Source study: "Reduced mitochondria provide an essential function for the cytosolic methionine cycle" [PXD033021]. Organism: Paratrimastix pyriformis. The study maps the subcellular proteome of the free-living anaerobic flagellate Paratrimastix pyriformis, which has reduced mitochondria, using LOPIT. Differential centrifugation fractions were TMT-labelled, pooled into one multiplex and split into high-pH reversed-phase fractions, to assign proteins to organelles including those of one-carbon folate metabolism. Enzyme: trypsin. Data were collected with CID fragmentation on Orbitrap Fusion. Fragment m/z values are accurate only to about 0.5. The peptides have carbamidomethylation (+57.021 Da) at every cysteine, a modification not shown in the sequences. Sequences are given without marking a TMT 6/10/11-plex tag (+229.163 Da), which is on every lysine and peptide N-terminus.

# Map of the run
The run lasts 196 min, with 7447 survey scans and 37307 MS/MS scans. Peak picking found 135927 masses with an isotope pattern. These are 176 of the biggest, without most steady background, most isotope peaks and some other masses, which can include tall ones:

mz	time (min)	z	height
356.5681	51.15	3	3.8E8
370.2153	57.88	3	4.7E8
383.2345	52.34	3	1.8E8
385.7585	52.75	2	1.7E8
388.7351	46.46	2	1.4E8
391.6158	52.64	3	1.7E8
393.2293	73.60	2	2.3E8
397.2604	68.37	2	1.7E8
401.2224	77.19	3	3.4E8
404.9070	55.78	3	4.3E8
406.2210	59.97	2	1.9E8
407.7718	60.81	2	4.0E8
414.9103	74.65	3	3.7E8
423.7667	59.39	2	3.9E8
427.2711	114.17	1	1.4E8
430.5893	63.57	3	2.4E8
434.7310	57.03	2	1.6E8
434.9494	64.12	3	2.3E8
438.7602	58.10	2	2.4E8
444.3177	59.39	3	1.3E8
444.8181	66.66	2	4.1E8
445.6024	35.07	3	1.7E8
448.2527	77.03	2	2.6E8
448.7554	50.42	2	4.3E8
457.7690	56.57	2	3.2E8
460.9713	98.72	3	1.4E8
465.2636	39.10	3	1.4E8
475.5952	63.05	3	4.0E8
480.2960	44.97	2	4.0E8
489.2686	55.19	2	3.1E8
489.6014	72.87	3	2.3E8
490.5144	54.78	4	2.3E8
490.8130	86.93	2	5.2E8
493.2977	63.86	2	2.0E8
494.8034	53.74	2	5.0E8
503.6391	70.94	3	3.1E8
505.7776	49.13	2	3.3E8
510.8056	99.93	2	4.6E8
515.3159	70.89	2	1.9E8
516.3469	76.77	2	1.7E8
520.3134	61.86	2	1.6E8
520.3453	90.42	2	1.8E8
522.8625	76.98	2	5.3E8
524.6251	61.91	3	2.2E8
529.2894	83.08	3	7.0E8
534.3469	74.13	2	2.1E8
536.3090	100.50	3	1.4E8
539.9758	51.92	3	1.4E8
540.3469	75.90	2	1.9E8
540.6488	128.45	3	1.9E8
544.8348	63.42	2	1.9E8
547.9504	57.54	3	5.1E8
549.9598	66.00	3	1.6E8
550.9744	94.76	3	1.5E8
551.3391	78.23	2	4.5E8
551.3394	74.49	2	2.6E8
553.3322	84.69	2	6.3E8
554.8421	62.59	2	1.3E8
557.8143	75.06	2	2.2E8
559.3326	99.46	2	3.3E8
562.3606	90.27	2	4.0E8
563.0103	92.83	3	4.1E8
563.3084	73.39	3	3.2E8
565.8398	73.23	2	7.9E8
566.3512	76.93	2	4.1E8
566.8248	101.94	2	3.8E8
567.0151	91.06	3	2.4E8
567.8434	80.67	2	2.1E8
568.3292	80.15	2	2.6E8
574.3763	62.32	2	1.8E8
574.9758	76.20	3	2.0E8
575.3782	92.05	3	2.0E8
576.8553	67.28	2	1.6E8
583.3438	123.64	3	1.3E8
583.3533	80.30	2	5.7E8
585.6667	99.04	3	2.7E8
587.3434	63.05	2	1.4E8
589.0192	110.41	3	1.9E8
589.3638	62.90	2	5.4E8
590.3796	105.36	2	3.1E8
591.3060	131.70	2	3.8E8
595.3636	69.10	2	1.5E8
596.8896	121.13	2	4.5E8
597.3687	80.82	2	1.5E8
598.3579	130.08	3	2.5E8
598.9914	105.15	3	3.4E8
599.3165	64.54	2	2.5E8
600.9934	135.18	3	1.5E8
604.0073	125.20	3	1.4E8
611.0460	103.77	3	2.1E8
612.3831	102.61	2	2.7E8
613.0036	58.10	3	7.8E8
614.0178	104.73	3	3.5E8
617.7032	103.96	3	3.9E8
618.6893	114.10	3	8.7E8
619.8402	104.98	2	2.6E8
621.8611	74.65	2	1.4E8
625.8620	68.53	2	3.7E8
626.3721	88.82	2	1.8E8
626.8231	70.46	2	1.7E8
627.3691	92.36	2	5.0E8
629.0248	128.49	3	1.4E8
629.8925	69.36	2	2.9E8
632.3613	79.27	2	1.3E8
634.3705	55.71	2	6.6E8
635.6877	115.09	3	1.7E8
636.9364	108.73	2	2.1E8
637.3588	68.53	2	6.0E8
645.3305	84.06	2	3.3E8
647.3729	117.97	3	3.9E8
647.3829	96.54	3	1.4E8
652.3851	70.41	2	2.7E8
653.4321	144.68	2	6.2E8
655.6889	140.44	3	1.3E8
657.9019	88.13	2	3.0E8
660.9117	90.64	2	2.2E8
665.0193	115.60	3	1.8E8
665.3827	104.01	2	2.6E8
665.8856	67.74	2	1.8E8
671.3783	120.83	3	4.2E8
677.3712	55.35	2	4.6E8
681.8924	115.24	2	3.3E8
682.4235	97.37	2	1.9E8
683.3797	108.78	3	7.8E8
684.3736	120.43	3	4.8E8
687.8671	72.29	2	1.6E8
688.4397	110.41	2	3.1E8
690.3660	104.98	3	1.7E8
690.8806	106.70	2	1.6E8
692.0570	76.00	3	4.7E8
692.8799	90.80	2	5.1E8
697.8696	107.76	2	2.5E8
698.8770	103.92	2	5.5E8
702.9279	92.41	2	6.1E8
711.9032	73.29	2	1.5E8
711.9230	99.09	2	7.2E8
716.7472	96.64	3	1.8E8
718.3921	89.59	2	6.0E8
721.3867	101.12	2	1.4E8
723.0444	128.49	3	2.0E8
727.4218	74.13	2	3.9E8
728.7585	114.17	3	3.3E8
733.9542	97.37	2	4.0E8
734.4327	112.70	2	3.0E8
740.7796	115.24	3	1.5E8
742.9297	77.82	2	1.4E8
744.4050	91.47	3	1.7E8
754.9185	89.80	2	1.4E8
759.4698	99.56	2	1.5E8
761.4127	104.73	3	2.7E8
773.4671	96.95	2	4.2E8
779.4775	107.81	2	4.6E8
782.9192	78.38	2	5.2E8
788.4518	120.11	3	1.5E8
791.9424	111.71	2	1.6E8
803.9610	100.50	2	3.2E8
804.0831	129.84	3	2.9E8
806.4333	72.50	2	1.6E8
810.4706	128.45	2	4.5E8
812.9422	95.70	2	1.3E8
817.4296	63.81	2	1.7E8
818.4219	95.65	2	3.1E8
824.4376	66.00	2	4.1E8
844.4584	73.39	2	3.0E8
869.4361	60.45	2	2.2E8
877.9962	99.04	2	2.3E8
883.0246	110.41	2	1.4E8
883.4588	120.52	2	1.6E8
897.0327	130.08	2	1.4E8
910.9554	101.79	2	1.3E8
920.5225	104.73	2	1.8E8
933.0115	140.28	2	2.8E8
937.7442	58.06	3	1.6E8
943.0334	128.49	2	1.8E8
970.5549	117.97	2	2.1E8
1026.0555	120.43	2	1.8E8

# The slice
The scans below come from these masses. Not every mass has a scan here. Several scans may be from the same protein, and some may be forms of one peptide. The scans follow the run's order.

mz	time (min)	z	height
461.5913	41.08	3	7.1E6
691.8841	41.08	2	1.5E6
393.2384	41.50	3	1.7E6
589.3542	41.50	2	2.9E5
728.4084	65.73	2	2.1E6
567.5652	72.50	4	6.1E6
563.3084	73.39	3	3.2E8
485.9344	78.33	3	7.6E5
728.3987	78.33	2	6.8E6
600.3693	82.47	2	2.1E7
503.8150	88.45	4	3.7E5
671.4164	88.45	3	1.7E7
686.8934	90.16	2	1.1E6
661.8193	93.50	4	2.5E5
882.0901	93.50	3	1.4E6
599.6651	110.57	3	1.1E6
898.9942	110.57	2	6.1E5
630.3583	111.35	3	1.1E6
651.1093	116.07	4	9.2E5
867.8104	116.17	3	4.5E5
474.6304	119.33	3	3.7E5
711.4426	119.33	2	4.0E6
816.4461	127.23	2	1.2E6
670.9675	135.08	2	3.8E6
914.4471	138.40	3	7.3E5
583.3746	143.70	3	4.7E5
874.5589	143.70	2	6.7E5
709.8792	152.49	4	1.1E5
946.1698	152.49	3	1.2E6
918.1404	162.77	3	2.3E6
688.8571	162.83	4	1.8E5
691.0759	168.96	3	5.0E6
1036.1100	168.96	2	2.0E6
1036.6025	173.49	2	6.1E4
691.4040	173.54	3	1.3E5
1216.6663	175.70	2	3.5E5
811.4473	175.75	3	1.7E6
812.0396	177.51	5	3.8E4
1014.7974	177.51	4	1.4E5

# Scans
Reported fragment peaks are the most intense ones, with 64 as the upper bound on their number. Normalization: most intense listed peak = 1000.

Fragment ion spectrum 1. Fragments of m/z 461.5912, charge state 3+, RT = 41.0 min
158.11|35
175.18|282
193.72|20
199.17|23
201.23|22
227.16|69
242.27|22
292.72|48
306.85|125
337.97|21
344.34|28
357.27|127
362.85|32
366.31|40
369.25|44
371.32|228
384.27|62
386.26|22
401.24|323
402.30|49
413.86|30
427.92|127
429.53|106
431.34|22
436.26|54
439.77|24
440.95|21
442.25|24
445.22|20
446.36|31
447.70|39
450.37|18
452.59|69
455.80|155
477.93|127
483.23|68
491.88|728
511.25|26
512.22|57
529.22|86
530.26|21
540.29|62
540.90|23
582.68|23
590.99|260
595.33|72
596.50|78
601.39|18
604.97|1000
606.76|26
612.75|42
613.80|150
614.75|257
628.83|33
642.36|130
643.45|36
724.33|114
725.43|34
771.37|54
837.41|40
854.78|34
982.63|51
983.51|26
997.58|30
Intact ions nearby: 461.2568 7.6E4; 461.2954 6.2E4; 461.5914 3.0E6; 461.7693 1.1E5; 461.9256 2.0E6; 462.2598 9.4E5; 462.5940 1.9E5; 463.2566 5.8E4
Hits:
- RPEELQPER: 99%
Fragment assignments: b8++ at 604.97; b6++ at 491.88; y3 at 401.24; y1 at 175.18; b4++ at 371.32; precursor-H2O+++ at 455.80; y5 at 642.36; b5++ at 427.92; b3++ at 306.85; b4-NH3 at 724.33; y4 at 529.22; b3-NH3 at 595.33; b7++ at 540.29; y6 at 771.37; b6 at 982.63; y3 13C at 402.30; y5 13C at 643.45; y1-NH3 at 158.11; b4-NH3 13C at 725.43; y8 at 997.58; b6 13C at 983.51; y4 13C at 530.26

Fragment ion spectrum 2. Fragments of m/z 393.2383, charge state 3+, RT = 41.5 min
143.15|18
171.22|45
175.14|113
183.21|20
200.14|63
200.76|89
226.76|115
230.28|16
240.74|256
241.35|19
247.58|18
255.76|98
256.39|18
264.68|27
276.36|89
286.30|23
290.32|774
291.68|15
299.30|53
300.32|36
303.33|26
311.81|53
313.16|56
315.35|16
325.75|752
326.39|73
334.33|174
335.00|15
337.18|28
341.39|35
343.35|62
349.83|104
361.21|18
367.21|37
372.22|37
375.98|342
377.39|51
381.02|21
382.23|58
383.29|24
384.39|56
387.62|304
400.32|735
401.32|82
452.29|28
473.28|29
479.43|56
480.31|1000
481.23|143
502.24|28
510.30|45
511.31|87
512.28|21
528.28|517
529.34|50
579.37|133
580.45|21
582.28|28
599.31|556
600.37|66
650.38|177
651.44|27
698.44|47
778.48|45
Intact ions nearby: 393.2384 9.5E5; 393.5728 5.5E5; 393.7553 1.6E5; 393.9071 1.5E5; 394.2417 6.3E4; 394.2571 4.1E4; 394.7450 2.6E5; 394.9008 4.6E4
Hits:
- LHVAQPQR: 99%
Fragment assignments: b2 at 480.31; b3++ at 290.32; b4++ at 325.75; y3 at 400.32; y5 at 599.31; y4 at 528.28; precursor-H2O+++ at 387.62; b2++ at 240.74; b4 at 650.38; b2 13C at 481.23; b3 at 579.37; y1 at 175.14; y6++ at 349.83; y3++ at 200.76; y4-NH3 at 511.31; y3 13C at 401.32; y5 13C at 600.37; b1 at 343.35; y3-H2O at 382.23; y4 13C at 529.34; y6 at 698.44; b5 at 778.48; y5-NH3 at 582.28; a2 at 452.29; b4 13C at 651.44; y4++ at 264.68; y4-NH3 13C at 512.28; b3 13C at 580.45

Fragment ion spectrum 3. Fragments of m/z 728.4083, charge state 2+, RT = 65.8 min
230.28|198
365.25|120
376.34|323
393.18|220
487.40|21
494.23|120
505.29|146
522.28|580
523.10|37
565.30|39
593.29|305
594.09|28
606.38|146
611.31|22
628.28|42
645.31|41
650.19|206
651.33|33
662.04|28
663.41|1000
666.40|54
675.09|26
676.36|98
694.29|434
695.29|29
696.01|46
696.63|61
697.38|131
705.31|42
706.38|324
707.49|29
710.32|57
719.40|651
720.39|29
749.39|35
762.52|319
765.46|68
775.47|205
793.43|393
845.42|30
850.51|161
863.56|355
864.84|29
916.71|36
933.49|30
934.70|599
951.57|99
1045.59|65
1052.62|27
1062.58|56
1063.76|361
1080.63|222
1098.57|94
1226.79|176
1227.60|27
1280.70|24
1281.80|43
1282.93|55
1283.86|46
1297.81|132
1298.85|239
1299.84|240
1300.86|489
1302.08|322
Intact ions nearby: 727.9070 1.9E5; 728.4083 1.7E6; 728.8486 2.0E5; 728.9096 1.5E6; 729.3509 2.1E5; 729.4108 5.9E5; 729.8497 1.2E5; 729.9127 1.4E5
Hits:
- YEATVGTEK: 99%
Fragment assignments: y4 at 663.41; precursor-H2O++ at 719.40; y7 at 934.70; b2 at 522.28; b4 at 694.29; b5 at 793.43; y8 at 1063.76; y6 at 863.56; y1 at 376.34; y5 at 762.52; b3 at 593.29; b8 at 1080.63; b1 at 393.18; b5-H2O at 775.47; b6 at 850.51; y2 at 505.29; y3 at 606.38; a1 at 365.25; a2 at 494.23; b7 at 951.57; b4-H2O at 676.36; a5 at 765.46; y8-H2O at 1045.59; b8-H2O at 1062.58; a4 at 666.40; y4-H2O at 645.31; a3 at 565.30; b2 13C at 523.10; b7-H2O at 933.49; y6-H2O at 845.42; b4 13C at 695.29; a8 at 1052.62; y2-H2O at 487.40

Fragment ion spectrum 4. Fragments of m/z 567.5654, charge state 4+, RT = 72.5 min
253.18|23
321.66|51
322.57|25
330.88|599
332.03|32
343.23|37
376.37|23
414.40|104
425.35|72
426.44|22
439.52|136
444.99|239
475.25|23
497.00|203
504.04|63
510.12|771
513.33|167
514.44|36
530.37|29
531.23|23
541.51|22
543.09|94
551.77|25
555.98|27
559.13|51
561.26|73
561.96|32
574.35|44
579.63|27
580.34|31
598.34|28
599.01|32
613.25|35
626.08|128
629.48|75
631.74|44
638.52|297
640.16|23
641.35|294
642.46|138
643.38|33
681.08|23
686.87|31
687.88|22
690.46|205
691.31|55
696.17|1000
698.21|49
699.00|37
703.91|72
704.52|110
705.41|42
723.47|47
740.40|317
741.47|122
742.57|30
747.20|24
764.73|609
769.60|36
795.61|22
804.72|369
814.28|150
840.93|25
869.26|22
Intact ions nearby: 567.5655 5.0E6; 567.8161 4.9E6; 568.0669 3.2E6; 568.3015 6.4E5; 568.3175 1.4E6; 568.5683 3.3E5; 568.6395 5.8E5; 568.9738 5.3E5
Hits:
- IAVQVHDEEELDQKR: 99%
Fragment assignments: y9++ at 696.17; y10+++ at 510.12; y10++ at 764.73; y3++ at 330.88; b12++ at 804.72; b5 at 740.40; y8++ at 638.52; b4 at 641.35; y5++ at 444.99; b10++ at 690.46; b7++ at 497.00; b3 at 513.33; y11++ at 814.28; b4 13C at 642.46; b6++ at 439.52; b9++ at 626.08; b5 13C at 741.47; b2 at 414.40; y11+++ at 543.09; b1 at 343.23; b3 13C at 514.44

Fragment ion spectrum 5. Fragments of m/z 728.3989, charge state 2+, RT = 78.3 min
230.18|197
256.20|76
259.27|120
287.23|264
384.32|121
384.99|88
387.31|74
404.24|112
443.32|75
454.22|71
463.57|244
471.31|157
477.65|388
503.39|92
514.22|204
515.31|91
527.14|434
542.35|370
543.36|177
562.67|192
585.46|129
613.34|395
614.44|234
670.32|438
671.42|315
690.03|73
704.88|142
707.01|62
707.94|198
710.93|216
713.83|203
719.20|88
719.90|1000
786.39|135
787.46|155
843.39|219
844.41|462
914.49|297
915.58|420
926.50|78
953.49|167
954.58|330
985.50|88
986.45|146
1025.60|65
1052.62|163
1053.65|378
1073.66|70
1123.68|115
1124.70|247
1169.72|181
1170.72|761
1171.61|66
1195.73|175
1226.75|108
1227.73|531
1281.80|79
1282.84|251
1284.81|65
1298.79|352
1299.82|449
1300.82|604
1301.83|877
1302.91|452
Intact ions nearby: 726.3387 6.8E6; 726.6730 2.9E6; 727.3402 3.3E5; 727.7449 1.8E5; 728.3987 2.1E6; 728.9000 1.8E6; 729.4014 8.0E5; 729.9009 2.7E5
Hits:
- GPSAAGPWVAASR: 99%
Fragment assignments: b6 at 670.32; b5 at 613.34; b4 at 542.35; y9 at 914.49; b1 at 287.23; y8 at 843.39; a4 at 514.22; y12 at 1169.72; b4 13C at 543.36; b8 at 953.49; b9 at 1052.62; b3 at 471.31; y7 at 786.39; y12++ or a5 at 585.46; b2 at 384.32; a1 at 259.27; b10 at 1123.68; y4 at 404.24; y5 at 503.39; y10 at 985.50; precursor-H2O++ at 719.20; b12 at 1281.80; a3 at 443.32; y4-NH3 at 387.31; b3-NH3 at 454.22

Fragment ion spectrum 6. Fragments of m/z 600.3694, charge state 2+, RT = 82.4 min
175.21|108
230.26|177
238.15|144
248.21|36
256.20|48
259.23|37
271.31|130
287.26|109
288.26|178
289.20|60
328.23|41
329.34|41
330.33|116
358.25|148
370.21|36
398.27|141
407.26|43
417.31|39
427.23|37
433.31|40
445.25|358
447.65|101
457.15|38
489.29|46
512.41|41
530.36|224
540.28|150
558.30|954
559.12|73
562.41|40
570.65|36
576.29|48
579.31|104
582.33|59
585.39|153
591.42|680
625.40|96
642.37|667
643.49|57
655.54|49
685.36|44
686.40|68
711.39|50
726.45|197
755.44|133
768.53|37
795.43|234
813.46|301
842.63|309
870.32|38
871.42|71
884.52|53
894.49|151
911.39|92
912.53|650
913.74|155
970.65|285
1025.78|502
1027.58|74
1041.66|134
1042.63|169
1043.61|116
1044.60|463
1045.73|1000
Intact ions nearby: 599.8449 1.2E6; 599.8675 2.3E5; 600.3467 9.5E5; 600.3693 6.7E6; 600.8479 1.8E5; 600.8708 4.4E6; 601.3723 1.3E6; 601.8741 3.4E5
Hits:
- GASIPASVLR: 99%
Fragment assignments: b4 at 558.30; precursor-H2O++ at 591.42; y6 at 642.37; b8 at 912.53; b9 at 1025.78; b3 at 445.25; y8 at 842.63; b7 at 813.46; b7-H2O at 795.43; a4 at 530.36; b6 at 726.45; y2 at 288.26; b8-H2O at 894.49; b4-H2O at 540.28; b2 at 358.25; y7 at 755.44; a2 at 330.33; b1 at 287.26; y1 at 175.21; y6-NH3 at 625.40; b4 13C at 559.12; y6 13C at 643.49; a8 at 884.52; b5 at 655.54; a3 at 417.31; b3-H2O at 427.23; a1 at 259.23; y3-NH3 at 370.21

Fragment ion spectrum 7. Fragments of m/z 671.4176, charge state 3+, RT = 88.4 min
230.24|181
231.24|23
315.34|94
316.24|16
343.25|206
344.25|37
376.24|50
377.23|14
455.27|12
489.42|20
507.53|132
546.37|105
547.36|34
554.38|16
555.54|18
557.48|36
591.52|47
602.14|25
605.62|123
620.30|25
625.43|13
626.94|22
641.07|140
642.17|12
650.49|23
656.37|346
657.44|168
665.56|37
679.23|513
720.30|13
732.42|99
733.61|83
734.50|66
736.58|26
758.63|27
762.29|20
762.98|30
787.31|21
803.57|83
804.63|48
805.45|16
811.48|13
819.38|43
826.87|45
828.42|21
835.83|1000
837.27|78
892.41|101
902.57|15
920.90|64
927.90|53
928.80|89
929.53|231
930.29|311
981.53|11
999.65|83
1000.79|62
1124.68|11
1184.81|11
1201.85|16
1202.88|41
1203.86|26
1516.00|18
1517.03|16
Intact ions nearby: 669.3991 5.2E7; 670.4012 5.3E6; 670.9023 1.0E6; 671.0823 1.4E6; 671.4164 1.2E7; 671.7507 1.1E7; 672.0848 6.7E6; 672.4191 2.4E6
Hits:
- LPTDKPVAGEGLK: 99%
Fragment assignments: y12++ at 835.83; y9++ at 679.23; b4 at 656.37; b1 at 343.25; b8++ at 641.07; b5++ at 507.53; b7++ at 605.62; y3 at 546.37; y5 at 732.42; a1 at 315.34; y6 at 803.57; y8 at 999.65; y8 13C at 1000.79; y1 at 376.24; y6 13C at 804.63; precursor-H2O+++ at 665.56; y12+++ at 557.48; y3 13C at 547.36; y10++ at 736.58; y2 at 489.42; y7 at 902.57; y1 13C at 377.23

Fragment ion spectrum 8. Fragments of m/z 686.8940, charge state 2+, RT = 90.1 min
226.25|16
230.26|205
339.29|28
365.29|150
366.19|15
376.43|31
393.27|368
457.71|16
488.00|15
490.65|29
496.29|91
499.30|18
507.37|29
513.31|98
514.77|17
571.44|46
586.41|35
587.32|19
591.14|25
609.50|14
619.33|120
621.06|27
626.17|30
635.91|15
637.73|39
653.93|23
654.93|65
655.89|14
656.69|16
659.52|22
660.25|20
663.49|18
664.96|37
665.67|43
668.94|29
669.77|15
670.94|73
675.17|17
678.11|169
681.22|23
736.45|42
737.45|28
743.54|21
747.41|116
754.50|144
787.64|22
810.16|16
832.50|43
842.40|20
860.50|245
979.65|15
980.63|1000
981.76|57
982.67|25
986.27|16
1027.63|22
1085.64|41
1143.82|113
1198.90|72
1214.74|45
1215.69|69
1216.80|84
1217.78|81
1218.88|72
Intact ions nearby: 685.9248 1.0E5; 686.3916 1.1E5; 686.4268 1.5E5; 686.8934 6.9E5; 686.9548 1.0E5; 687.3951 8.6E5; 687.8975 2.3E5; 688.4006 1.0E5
Hits:
- YPEQIPQLR: 99%
Fragment assignments: y8 at 980.63; b1 at 393.27; b5 at 860.50; precursor-H2O++ at 678.11; a1 at 365.29; y6 at 754.50; b3 at 619.33; b4 at 747.41; y4 at 513.31; y4-NH3 at 496.29; y8 13C at 981.76; a5 at 832.50; y6-H2O at 736.45; b7 at 1085.64

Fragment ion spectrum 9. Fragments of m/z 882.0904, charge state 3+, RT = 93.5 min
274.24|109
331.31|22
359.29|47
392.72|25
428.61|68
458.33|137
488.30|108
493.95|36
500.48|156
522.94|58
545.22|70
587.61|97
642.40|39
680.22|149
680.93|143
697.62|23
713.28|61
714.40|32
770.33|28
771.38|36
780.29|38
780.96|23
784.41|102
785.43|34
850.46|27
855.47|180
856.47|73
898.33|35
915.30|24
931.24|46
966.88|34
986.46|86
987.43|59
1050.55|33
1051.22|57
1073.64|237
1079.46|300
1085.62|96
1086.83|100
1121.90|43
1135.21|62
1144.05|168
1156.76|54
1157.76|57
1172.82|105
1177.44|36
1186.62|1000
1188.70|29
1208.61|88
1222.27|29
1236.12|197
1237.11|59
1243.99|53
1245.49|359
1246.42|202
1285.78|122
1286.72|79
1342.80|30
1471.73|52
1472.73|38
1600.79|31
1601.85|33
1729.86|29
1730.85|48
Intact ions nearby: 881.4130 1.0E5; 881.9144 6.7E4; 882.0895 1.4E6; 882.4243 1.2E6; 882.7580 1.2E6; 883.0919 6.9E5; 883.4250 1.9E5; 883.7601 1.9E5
Hits:
- EEGPAAAMVAEGEEEGAMRPEVR: 99%
Fragment assignments: y21++ at 1079.46; b7 at 855.47; y4 at 500.48; y12++ at 680.22; y8++ at 458.33; b11 at 1285.78; y2 at 274.24; b2 at 488.30; b6 at 784.41; y10++ at 587.61; b9 at 1085.62; b8 at 986.46; b11 13C at 1286.72; b3 at 545.22; b5 at 713.28; b8 13C at 987.43; y9++ at 522.94; b10 at 1156.76; b13 at 1471.73; b1 at 359.29; y17++ at 931.24; b4 at 642.40; b13 13C at 1472.73; y14-H2O++ at 771.38; b6 13C at 785.43; b14 13C at 1601.85; y20++ at 1050.55; b5 13C at 714.40; b14 at 1600.79; b12 at 1342.80; b15 at 1729.86; a1 at 331.31

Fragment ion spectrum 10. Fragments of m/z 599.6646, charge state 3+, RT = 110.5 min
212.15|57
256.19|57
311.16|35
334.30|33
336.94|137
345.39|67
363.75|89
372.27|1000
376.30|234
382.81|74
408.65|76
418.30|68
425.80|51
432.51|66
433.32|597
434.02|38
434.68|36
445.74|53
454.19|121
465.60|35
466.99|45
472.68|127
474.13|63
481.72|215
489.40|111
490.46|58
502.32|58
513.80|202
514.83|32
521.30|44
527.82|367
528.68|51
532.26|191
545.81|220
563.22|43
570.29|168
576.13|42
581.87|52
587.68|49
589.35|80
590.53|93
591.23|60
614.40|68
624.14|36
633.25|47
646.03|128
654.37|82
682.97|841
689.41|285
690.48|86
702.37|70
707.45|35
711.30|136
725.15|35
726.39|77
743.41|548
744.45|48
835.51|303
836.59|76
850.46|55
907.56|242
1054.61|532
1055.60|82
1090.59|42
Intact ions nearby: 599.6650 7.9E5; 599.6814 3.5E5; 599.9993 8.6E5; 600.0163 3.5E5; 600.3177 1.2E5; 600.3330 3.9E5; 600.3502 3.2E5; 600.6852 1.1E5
Hits:
- TLM[Oxidation]VCGFPNVGK: 99%
Fragment assignments: y5++ at 372.27; b10++ at 682.97; y2 at 433.32; y5 at 743.41; b7 at 1054.61; b7++ at 527.82; b6 at 907.56; y1 at 376.30; y3 at 532.26; b11++ at 711.30; b6++ at 454.19; b7 13C at 1055.60; b3 at 591.23; b5 at 850.46; y5 13C at 744.45

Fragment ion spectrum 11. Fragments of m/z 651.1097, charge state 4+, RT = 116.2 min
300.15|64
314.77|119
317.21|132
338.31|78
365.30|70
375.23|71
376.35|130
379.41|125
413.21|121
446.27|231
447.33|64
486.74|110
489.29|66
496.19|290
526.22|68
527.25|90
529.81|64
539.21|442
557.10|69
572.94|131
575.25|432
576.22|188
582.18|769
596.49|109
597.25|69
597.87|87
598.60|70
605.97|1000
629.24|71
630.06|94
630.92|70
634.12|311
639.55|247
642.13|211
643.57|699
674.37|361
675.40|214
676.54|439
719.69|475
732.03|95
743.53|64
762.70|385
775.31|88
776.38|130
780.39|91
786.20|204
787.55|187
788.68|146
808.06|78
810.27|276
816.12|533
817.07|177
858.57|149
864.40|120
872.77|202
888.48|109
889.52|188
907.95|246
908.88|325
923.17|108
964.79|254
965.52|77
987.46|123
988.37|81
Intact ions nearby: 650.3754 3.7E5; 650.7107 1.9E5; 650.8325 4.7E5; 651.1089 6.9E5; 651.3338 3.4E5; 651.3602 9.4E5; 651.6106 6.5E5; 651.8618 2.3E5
Hits:
- RLEELEKEEEALVEEAAR: 99%
Fragment assignments: b11+++ at 605.97; b10+++ at 582.18; b12+++ at 643.57; b14+++ at 719.69; b9+++ at 539.21; b13+++ at 676.54; y5 at 575.25; b15+++ at 762.70; y6 at 674.37; b12++ at 964.79; b11++ at 907.95; y4 at 446.27; b10++ at 872.77; y5 13C at 576.22; y7 at 787.55; y8 at 858.57; y3 at 317.21; b4++ at 379.41; y9 or y15++ at 987.46; b3++ at 314.77; y14++ at 923.17; b9++ at 808.06; b8++ at 743.53; y3-NH3 at 300.15; y4 13C at 447.33

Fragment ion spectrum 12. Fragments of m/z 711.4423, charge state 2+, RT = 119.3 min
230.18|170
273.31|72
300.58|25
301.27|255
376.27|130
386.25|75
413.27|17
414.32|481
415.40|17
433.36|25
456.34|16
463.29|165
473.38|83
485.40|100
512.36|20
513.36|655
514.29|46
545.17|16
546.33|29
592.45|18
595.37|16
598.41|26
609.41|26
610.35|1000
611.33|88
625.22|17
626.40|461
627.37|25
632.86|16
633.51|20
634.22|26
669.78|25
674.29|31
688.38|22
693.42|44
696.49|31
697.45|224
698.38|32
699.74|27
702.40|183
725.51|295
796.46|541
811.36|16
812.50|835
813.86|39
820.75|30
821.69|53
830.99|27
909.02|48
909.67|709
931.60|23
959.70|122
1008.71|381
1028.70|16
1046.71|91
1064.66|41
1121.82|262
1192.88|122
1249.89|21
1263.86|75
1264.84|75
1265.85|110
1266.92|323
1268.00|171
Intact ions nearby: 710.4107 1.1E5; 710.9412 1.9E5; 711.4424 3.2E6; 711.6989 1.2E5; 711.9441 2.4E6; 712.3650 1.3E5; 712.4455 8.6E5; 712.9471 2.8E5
Hits:
- ALVLADFSK: 99%
Fragment assignments: y3 at 610.35; b6 at 812.50; y6 at 909.67; b3 at 513.36; y5 at 796.46; b2 at 414.32; b4 at 626.40; y7 at 1008.71; y4 at 725.51; y8 at 1121.82; b1 at 301.27; b5 at 697.45; precursor-H2O++ at 702.40; y2 at 463.29; y1 at 376.27; b7 at 959.70; a3 at 485.40; b8 at 1046.71; y3 13C at 611.33; a2 at 386.25; a1 at 273.31; b3 13C at 514.29; b5 13C at 698.38; a4 at 598.41; b4 13C at 627.37; a7 at 931.60; b2 13C at 415.40; b8-H2O at 1028.70

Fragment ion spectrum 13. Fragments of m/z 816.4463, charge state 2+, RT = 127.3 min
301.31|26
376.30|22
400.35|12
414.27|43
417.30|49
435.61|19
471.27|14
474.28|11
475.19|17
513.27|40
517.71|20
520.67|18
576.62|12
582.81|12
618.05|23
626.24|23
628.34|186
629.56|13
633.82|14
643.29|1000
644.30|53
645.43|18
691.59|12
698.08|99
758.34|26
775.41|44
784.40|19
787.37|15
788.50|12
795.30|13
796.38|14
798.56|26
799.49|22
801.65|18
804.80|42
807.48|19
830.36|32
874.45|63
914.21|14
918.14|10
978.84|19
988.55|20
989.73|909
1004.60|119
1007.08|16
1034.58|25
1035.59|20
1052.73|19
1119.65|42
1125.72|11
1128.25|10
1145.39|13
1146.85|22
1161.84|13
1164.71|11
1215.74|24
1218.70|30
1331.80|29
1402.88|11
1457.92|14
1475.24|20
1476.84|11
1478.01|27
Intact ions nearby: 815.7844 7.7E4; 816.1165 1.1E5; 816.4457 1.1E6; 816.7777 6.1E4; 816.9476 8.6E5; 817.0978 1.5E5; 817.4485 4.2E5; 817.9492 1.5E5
Hits:
- AIVDFVDPEIER: 99%
Fragment assignments: y5 at 643.29; b7 at 989.73; b4 at 628.34; y8 at 1004.60; b6 at 874.45; y5 13C at 644.30; y3 at 417.30; b5 at 775.41; b2 at 414.27; y9 at 1119.65; b3 at 513.27; y10 at 1218.70; y11 at 1331.80; b1 at 301.31; y6 at 758.34; b9 at 1215.74; y5-NH3 at 626.24

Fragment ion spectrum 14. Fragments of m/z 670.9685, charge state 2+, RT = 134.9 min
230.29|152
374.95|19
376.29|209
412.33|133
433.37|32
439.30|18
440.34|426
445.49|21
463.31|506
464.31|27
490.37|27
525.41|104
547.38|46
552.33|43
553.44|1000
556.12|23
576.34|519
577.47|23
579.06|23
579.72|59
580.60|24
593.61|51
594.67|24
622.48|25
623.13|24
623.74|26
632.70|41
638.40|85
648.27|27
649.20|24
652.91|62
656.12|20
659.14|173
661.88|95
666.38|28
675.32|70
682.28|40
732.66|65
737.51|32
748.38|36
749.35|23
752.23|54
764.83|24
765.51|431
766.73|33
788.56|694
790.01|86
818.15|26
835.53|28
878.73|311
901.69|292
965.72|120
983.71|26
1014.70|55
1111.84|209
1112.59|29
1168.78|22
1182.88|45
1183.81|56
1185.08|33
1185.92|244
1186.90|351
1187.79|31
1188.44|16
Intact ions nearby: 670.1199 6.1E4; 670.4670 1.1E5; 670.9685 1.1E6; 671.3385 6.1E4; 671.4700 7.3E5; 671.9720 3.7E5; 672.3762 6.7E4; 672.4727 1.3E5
Hits:
- PLILVLSK: 99%
Fragment assignments: b3 at 553.44; y5 at 788.56; y3 at 576.34; y2 at 463.31; b5 at 765.51; b2 at 440.34; b6 at 878.73; y6 at 901.69; y1 at 376.29; a2 at 412.33; b7 at 965.72; a3 at 525.41; precursor-H2O++ at 661.88; a4 at 638.40; y7 at 1014.70; b4 at 666.38; y2 13C at 464.31; y3 13C at 577.47

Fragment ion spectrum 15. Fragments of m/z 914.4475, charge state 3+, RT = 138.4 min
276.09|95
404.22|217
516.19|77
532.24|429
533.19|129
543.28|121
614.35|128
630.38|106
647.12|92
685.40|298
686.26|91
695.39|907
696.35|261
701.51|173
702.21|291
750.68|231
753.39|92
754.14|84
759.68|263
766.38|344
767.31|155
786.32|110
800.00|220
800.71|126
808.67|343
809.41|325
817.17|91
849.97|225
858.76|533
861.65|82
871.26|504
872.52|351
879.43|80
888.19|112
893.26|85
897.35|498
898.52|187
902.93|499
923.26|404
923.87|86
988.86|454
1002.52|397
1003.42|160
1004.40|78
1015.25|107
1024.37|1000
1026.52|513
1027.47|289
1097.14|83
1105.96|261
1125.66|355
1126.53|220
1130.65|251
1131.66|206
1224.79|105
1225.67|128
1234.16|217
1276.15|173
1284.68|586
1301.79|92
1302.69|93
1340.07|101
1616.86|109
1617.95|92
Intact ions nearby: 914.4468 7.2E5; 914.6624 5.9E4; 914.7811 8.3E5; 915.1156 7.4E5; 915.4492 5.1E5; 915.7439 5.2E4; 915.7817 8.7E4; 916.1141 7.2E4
Hits:
- LAEAAWMQGNTDVVEMAYQQTR: 99%
Fragment assignments: b17++ at 1024.37; y5 at 695.39; b14++ at 858.76; y8 at 1026.52; b6 at 871.26; y7 at 897.35; b16++ at 988.86; y4 at 532.24; b15++ at 923.26; b7 at 1002.52; y9 at 1125.66; y6 at 766.38; b13++ at 808.67; b5 at 685.40; b11++ at 702.21; y8 13C at 1027.47; b12++ at 759.68; y5 13C at 696.35; b18++ at 1105.96; b8 at 1130.65; y9 13C at 1126.53; b13-H2O++ at 800.00; y3 at 404.22; b8 13C at 1131.66; y7 13C at 898.52; b7 13C at 1003.42; y6 13C at 767.31; y4 13C at 533.19; b4 at 614.35; b3 at 543.28; b13 at 1616.86; b17-H2O++ at 1015.25; y10 or b20-H2O++ at 1224.79; y2 at 276.09; b10 13C at 1302.69; b10 at 1301.79; b13 13C at 1617.95; b5 13C at 686.26; y7-H2O at 879.43

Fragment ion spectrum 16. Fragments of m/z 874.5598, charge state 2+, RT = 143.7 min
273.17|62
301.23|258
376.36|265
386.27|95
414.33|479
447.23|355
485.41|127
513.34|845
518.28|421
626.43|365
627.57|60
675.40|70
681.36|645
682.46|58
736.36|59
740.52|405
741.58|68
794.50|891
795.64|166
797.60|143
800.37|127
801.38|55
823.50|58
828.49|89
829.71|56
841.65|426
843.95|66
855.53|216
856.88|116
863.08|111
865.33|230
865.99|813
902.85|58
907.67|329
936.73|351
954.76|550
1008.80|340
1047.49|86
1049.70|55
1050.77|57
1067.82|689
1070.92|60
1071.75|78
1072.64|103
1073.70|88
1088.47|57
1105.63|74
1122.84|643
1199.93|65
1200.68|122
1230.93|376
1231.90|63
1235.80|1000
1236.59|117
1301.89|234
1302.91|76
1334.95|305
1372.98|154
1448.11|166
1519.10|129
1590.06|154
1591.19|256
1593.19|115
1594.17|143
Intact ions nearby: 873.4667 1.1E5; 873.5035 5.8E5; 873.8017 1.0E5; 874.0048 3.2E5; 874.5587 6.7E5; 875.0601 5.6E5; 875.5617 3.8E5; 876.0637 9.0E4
Hits:
- ALVLNTILYAAK: 99%
Fragment assignments: y9 at 1235.80; y5 at 794.50; b3 at 513.34; precursor-H2O++ at 865.99; b8 at 1067.82; y4 at 681.36; y8 at 1122.84; b7 at 954.76; b2 at 414.33; b6 at 841.65; y3 at 518.28; b5 at 740.52; b9 at 1230.93; b4 at 626.43; y2 at 447.23; b7-H2O at 936.73; y7 at 1008.80; y6 at 907.67; y10 at 1334.95; y1 at 376.36; b1 at 301.23; b10 at 1301.89; y11 at 1448.11; y5 13C at 795.64; b11 at 1372.98; a3 at 485.41; a2 at 386.27; b10 13C at 1302.91; y8-NH3 at 1105.63; b5 13C at 741.58; b9 13C at 1231.90; a1 at 273.17; b4 13C at 627.57; y4 13C at 682.46; b6-H2O at 823.50; b8-NH3 at 1050.77; b8-H2O at 1049.70

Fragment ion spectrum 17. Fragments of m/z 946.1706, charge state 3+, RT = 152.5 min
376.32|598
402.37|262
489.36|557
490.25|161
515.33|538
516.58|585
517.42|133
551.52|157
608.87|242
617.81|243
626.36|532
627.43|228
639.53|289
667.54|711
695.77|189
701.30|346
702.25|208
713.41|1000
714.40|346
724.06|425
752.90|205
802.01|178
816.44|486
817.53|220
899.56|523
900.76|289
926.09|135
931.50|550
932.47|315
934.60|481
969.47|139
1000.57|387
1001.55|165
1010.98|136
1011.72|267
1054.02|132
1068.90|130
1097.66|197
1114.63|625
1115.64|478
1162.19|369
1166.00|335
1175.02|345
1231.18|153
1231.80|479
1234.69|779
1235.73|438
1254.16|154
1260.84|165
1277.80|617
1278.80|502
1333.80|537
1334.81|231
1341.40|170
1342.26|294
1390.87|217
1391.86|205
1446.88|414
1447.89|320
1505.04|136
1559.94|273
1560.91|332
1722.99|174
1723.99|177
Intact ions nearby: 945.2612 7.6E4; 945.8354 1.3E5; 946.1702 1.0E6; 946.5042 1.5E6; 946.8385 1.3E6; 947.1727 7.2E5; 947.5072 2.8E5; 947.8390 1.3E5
Hits:
- TAIWDDTSDVLLYNTWSHLK: 99%
Fragment assignments: y4 at 713.41; b9 at 1234.69; b10++ at 667.54; y7 at 1114.63; y8 at 1277.80; y1 at 376.32; y2 at 489.36; b6 at 931.50; b3 at 515.33; b10 at 1333.80; y3 at 626.36; y5 at 899.56; y8 13C at 1278.80; b5 at 816.44; y7 13C at 1115.64; b9 13C at 1235.73; b11++ at 724.06; b11 at 1446.88; y6 at 1000.57; y4 13C at 714.40; b4 at 701.30; b18++ at 1175.02; b11 13C at 1447.89; b6 13C at 932.47; y8++ at 639.53; y5 13C at 900.76; b12 at 1559.94; b2 at 402.37; b9++ at 617.81; b10 13C at 1334.81; y3 13C at 627.43; b5 13C at 817.53; y9 at 1390.87; b4 13C at 702.25; y10++ at 752.90; y9 13C at 1391.86; y11++ at 802.01; b13 13C at 1723.99; b13 at 1722.99; y6 13C at 1001.55; y2 13C at 490.25; b19++ at 1231.18; b15++ at 969.47; y15++ at 1010.98; b16-H2O++ or b16-NH3++ at 1054.02; y16++ at 1068.90

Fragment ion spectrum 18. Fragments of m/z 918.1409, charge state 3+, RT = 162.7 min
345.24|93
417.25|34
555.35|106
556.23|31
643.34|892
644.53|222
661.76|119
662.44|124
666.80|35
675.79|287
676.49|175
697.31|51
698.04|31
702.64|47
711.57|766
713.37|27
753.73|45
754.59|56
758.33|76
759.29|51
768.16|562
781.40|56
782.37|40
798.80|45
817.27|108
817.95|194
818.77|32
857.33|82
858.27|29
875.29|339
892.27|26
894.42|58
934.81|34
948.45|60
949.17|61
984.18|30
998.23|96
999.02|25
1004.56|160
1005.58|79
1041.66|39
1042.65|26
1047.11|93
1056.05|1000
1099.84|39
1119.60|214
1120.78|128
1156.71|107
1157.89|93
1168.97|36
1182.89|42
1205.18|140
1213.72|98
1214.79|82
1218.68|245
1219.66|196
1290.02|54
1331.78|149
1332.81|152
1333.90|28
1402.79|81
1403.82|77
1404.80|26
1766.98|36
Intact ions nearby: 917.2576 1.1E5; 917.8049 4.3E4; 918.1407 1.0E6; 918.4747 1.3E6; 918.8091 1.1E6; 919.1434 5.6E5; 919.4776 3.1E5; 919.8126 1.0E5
Compared with scan 13, the neutral mass is about 1120.52 Da heavier. Recurring here: scan 13's y3, y5, y6, y8, y9, y10 and y11.
Hits:
- DPIPELFDGHAIVDFVDPEIER: 99%
Fragment assignments: y5 at 643.34; b11++ at 711.57; b12++ at 768.16; b14++ at 875.29; b10++ at 675.79; y10 at 1218.68; y5 13C at 644.53; y9 at 1119.60; y10 13C at 1219.66; y8 at 1004.56; b10-H2O at 1332.81; y11 at 1331.78; y9 13C at 1120.78; b8 at 1156.71; b3 at 555.35; b9 at 1213.72; b16++ at 998.23; b1 at 345.24; b8 13C at 1157.89; b9 13C at 1214.79; y7 at 857.33; y12 at 1402.79; y8 13C at 1005.58; y6 at 758.33; b15++ at 948.45; b5 at 781.40; y19++ at 1099.84; b7 at 1041.66; y3 at 417.25; b3 13C at 556.23; y7 13C at 858.27; b10-H2O 13C at 1333.90; b7 13C at 1042.65

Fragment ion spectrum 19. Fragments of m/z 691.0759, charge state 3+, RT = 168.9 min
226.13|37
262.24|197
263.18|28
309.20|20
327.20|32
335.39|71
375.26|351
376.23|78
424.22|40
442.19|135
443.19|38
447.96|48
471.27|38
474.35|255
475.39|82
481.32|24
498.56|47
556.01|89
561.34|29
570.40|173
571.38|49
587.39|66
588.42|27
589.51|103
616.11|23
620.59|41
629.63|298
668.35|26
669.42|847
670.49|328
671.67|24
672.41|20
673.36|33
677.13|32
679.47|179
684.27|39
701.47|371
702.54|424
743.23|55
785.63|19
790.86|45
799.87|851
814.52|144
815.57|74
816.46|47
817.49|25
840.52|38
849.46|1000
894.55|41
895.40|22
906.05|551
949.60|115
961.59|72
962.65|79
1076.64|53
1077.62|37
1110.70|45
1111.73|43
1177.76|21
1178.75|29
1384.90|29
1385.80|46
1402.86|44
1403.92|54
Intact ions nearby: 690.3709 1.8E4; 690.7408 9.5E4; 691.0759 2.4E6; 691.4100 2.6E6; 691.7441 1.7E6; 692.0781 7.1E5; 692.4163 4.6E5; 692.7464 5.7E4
Hits:
- IQVVPGATDFINIVLSR: 99%
Fragment assignments: b14++ at 849.46; b13++ at 799.87; b4 at 669.42; y6 at 701.47; y3 at 375.26; b4 13C at 670.49; b10++ at 629.63; y4 at 474.35; y2 at 262.24; b3 at 570.40; y7 at 814.52; y10++ at 589.51; b9++ at 556.01; y4 13C at 475.39; y3 13C at 376.23; y7 13C at 815.57; y8 at 961.59; y5 at 587.39; y9 at 1076.64; b3 13C at 571.38; b8++ at 498.56; y13-NH3 at 1385.80; b9 at 1110.70; y13 at 1402.86; b7 at 894.55; b2 at 471.27; y9 13C at 1077.62; y5 13C at 588.42; y8++ at 481.32; b7 13C at 895.40; y10 at 1177.76

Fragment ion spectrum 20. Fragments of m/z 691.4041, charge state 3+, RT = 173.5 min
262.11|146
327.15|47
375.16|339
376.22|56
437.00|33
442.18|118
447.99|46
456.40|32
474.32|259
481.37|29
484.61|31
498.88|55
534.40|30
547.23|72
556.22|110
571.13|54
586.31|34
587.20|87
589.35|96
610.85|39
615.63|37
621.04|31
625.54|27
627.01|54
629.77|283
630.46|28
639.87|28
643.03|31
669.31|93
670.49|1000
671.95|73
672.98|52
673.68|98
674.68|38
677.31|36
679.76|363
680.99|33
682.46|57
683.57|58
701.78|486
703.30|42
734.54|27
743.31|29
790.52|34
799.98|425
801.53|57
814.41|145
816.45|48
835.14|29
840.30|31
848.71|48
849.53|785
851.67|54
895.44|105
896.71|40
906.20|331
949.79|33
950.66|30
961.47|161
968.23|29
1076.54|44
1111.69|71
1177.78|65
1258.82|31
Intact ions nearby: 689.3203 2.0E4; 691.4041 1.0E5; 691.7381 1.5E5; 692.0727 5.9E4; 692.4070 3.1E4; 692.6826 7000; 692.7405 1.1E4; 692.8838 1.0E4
Compared with scan 19, this peptide measures about 0.98 Da heavier. Shared peaks include scan 19's y4, y5, y7, y8, y8++, y9, y10 and y10++.
Hits:
- IQ[Deamidated]VVPGATDFINIVLSR: 95%
Fragment assignments: b4 at 670.49; b14++ at 849.53; y13++ at 701.78; b13++ at 799.98; y3 at 375.16; b15++ at 906.20; b10++ at 629.77; y4 at 474.32; y8 at 961.47; y2 at 262.11; y7 at 814.41; b9++ at 556.22; b7 at 895.44; y10++ at 589.35; y5 at 587.20; b9 at 1111.69; y10 at 1177.78; y3 13C at 376.22; b8++ at 498.88; y9 at 1076.54; b10 at 1258.82; y8++ at 481.37

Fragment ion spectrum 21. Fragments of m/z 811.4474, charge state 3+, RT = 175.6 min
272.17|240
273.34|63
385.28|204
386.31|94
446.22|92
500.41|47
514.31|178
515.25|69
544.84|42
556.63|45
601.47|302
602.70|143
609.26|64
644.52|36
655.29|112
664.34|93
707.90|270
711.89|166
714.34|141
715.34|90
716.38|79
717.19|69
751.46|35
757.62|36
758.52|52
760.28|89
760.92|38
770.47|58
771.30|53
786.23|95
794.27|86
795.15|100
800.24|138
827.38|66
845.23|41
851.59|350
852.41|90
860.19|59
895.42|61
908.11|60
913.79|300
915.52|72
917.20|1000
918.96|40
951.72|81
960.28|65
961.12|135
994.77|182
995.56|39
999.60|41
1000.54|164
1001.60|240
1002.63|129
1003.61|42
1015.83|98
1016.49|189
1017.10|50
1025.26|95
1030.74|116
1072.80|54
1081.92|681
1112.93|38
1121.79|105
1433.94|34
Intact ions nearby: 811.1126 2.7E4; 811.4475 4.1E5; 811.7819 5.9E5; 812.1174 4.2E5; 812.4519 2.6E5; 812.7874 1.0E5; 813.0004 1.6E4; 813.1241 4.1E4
Hits:
- IWDISGVSGSSLSSLISELPR: 99%
Fragment assignments: y11++ or y5 at 601.47; y2 at 272.17; y9 at 1001.60; y3 at 385.28; y4 at 514.31; b7 at 1000.54; y6 at 714.34; y9 13C at 1002.63; y16++ at 795.15; b18-H2O++ at 1015.83; y13-H2O++ at 664.34; b13++ at 760.28; y4 13C at 515.25; b15++ at 860.19

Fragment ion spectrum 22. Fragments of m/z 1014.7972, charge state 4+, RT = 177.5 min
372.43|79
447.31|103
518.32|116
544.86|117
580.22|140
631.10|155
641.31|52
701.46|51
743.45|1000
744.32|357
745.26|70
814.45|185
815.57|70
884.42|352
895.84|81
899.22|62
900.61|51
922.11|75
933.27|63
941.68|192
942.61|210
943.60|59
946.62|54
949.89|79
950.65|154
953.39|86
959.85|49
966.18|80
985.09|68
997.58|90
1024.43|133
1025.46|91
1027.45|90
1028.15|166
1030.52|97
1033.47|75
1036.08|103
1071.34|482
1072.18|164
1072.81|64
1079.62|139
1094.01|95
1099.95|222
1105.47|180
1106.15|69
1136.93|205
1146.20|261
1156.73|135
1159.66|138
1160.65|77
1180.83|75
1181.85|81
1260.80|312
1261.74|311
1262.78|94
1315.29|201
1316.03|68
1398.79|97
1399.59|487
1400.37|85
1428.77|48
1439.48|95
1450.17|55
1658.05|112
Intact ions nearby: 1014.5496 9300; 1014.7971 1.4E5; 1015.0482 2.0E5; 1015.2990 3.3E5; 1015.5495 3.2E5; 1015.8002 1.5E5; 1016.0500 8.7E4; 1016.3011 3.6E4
Hits:
- EDLLLQFATPAPTATTSTAMPSVEDLIAQAPGAAAK: 90%
Fragment assignments: y6 at 743.45; b19-H2O++ at 1071.34; y6 13C at 744.32; y16++ at 884.42; b9 at 1260.80; b9 13C at 1261.74; y8 at 942.61; b6 at 941.68; y7 at 814.45; b9++ at 631.10; b16++ at 950.65; b8 at 1159.66; b7++ at 544.86; y3 at 518.32; y2 at 447.31; y27++ at 1398.79; y6++ at 372.43; y17++ at 949.89; b8 13C at 1160.65; y7 13C at 815.57; y18++ at 985.09; y8 13C at 943.60; b11 at 1428.77

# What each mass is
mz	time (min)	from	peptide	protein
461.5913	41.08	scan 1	RPEELQPER	Nucleolar GTP-binding protein 1 (A0ABQ8UF03)
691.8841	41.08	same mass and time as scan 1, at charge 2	RPEELQPER	Nucleolar GTP-binding protein 1 (A0ABQ8UF03)
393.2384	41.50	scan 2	LHVAQPQR	Nucleolar GTP-binding protein 1 (A0ABQ8UF03)
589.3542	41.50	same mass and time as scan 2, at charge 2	LHVAQPQR	Nucleolar GTP-binding protein 1 (A0ABQ8UF03)
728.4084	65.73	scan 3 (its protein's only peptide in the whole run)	YEATVGTEK	Rabl2a protein (A0ABQ8ULU1) (rests on one peptide)
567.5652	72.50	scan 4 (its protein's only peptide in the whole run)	IAVQVHDEEELDQKR	peptidyl-tRNA hydrolase (A0ABQ8UUW1) (rests on one peptide)
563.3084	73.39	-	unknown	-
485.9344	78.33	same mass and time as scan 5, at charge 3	GPSAAGPWVAASR	Coatomer subunit alpha (CopA) (A0ABQ8UL54)
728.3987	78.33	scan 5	GPSAAGPWVAASR	Coatomer subunit alpha (CopA) (A0ABQ8UL54)
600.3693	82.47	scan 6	GASIPASVLR	Nucleolar GTP-binding protein 1 (A0ABQ8UF03)
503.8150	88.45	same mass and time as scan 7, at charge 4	LPTDKPVAGEGLK	Nucleolar GTP-binding protein 1 (A0ABQ8UF03)
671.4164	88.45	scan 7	LPTDKPVAGEGLK	Nucleolar GTP-binding protein 1 (A0ABQ8UF03)
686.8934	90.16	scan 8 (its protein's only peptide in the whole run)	YPEQIPQLR	RWD domain-containing protein (A0ABQ8UR28) (rests on one peptide)
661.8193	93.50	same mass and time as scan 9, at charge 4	EEGPAAAMVAEGEEEGAMRPEVR	Nucleolar GTP-binding protein 1 (A0ABQ8UF03)
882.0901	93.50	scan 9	EEGPAAAMVAEGEEEGAMRPEVR	Nucleolar GTP-binding protein 1 (A0ABQ8UF03)
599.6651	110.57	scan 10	TLM[Oxidation]VCGFPNVGK	Nucleolar GTP-binding protein 1 (A0ABQ8UF03)
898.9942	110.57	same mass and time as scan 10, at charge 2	TLM[Oxidation]VCGFPNVGK	Nucleolar GTP-binding protein 1 (A0ABQ8UF03)
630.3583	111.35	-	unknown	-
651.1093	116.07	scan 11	RLEELEKEEEALVEEAAR	Nucleolar GTP-binding protein 1 (A0ABQ8UF03)
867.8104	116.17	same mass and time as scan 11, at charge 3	RLEELEKEEEALVEEAAR	Nucleolar GTP-binding protein 1 (A0ABQ8UF03)
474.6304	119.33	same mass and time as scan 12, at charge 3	ALVLADFSK	Coatomer subunit alpha (CopA) (A0ABQ8UL54)
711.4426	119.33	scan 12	ALVLADFSK	Coatomer subunit alpha (CopA) (A0ABQ8UL54)
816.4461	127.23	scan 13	AIVDFVDPEIER	Nucleolar GTP-binding protein 1 (A0ABQ8UF03)
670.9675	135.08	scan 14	PLILVLSK	Nucleolar GTP-binding protein 1 (A0ABQ8UF03)
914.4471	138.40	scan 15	LAEAAWMQGNTDVVEMAYQQTR	Coatomer subunit alpha (CopA) (A0ABQ8UL54)
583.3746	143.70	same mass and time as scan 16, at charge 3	ALVLNTILYAAK	Smpdl3a protein (A0ABQ8U7H0)
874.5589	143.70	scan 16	ALVLNTILYAAK	Smpdl3a protein (A0ABQ8U7H0)
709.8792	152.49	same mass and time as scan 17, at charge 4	TAIWDDTSDVLLYNTWSHLK	Coatomer subunit alpha (CopA) (A0ABQ8UL54)
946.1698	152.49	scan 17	TAIWDDTSDVLLYNTWSHLK	Coatomer subunit alpha (CopA) (A0ABQ8UL54)
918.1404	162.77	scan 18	DPIPELFDGHAIVDFVDPEIER	Nucleolar GTP-binding protein 1 (A0ABQ8UF03)
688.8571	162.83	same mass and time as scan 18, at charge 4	DPIPELFDGHAIVDFVDPEIER	Nucleolar GTP-binding protein 1 (A0ABQ8UF03)
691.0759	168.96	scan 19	IQVVPGATDFINIVLSR	Nucleolar GTP-binding protein 1 (A0ABQ8UF03)
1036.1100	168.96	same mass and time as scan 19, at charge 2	IQVVPGATDFINIVLSR	Nucleolar GTP-binding protein 1 (A0ABQ8UF03)
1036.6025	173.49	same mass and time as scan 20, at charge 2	IQ[Deamidated]VVPGATDFINIVLSR	Nucleolar GTP-binding protein 1 (A0ABQ8UF03)
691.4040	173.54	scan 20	IQ[Deamidated]VVPGATDFINIVLSR	Nucleolar GTP-binding protein 1 (A0ABQ8UF03)
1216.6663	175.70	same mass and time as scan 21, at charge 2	IWDISGVSGSSLSSLISELPR	Coatomer subunit alpha (CopA) (A0ABQ8UL54)
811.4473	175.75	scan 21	IWDISGVSGSSLSSLISELPR	Coatomer subunit alpha (CopA) (A0ABQ8UL54)
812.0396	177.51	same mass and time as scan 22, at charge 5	EDLLLQFATPAPTATTSTAMPSVEDLIAQAPGAAAK	Coatomer subunit alpha (CopA) (A0ABQ8UL54)
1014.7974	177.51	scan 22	EDLLLQFATPAPTATTSTAMPSVEDLIAQAPGAAAK	Coatomer subunit alpha (CopA) (A0ABQ8UL54)

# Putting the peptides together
- Scans 1, 2, 6, 7, 9, 10, 11, 13, 14, 18, 19 and 20: 11 peptides of Nucleolar GTP-binding protein 1 (PAPYR_7675, A0ABQ8UF03). These scans cover residues 9-25, 170-181, 282-289, 294-302, 397-404, 411-420, 423-445, 478-517 and 670-682 of its 735 residues.
- Scans 5, 12, 15, 17, 21 and 22: 6 peptides of Coatomer subunit alpha (CopA) (PAPYR_4014, A0ABQ8UL54). These scans cover residues 173-193, 558-577, 705-726, 818-853, 1000-1012 and 1113-1121 of its 1286 residues.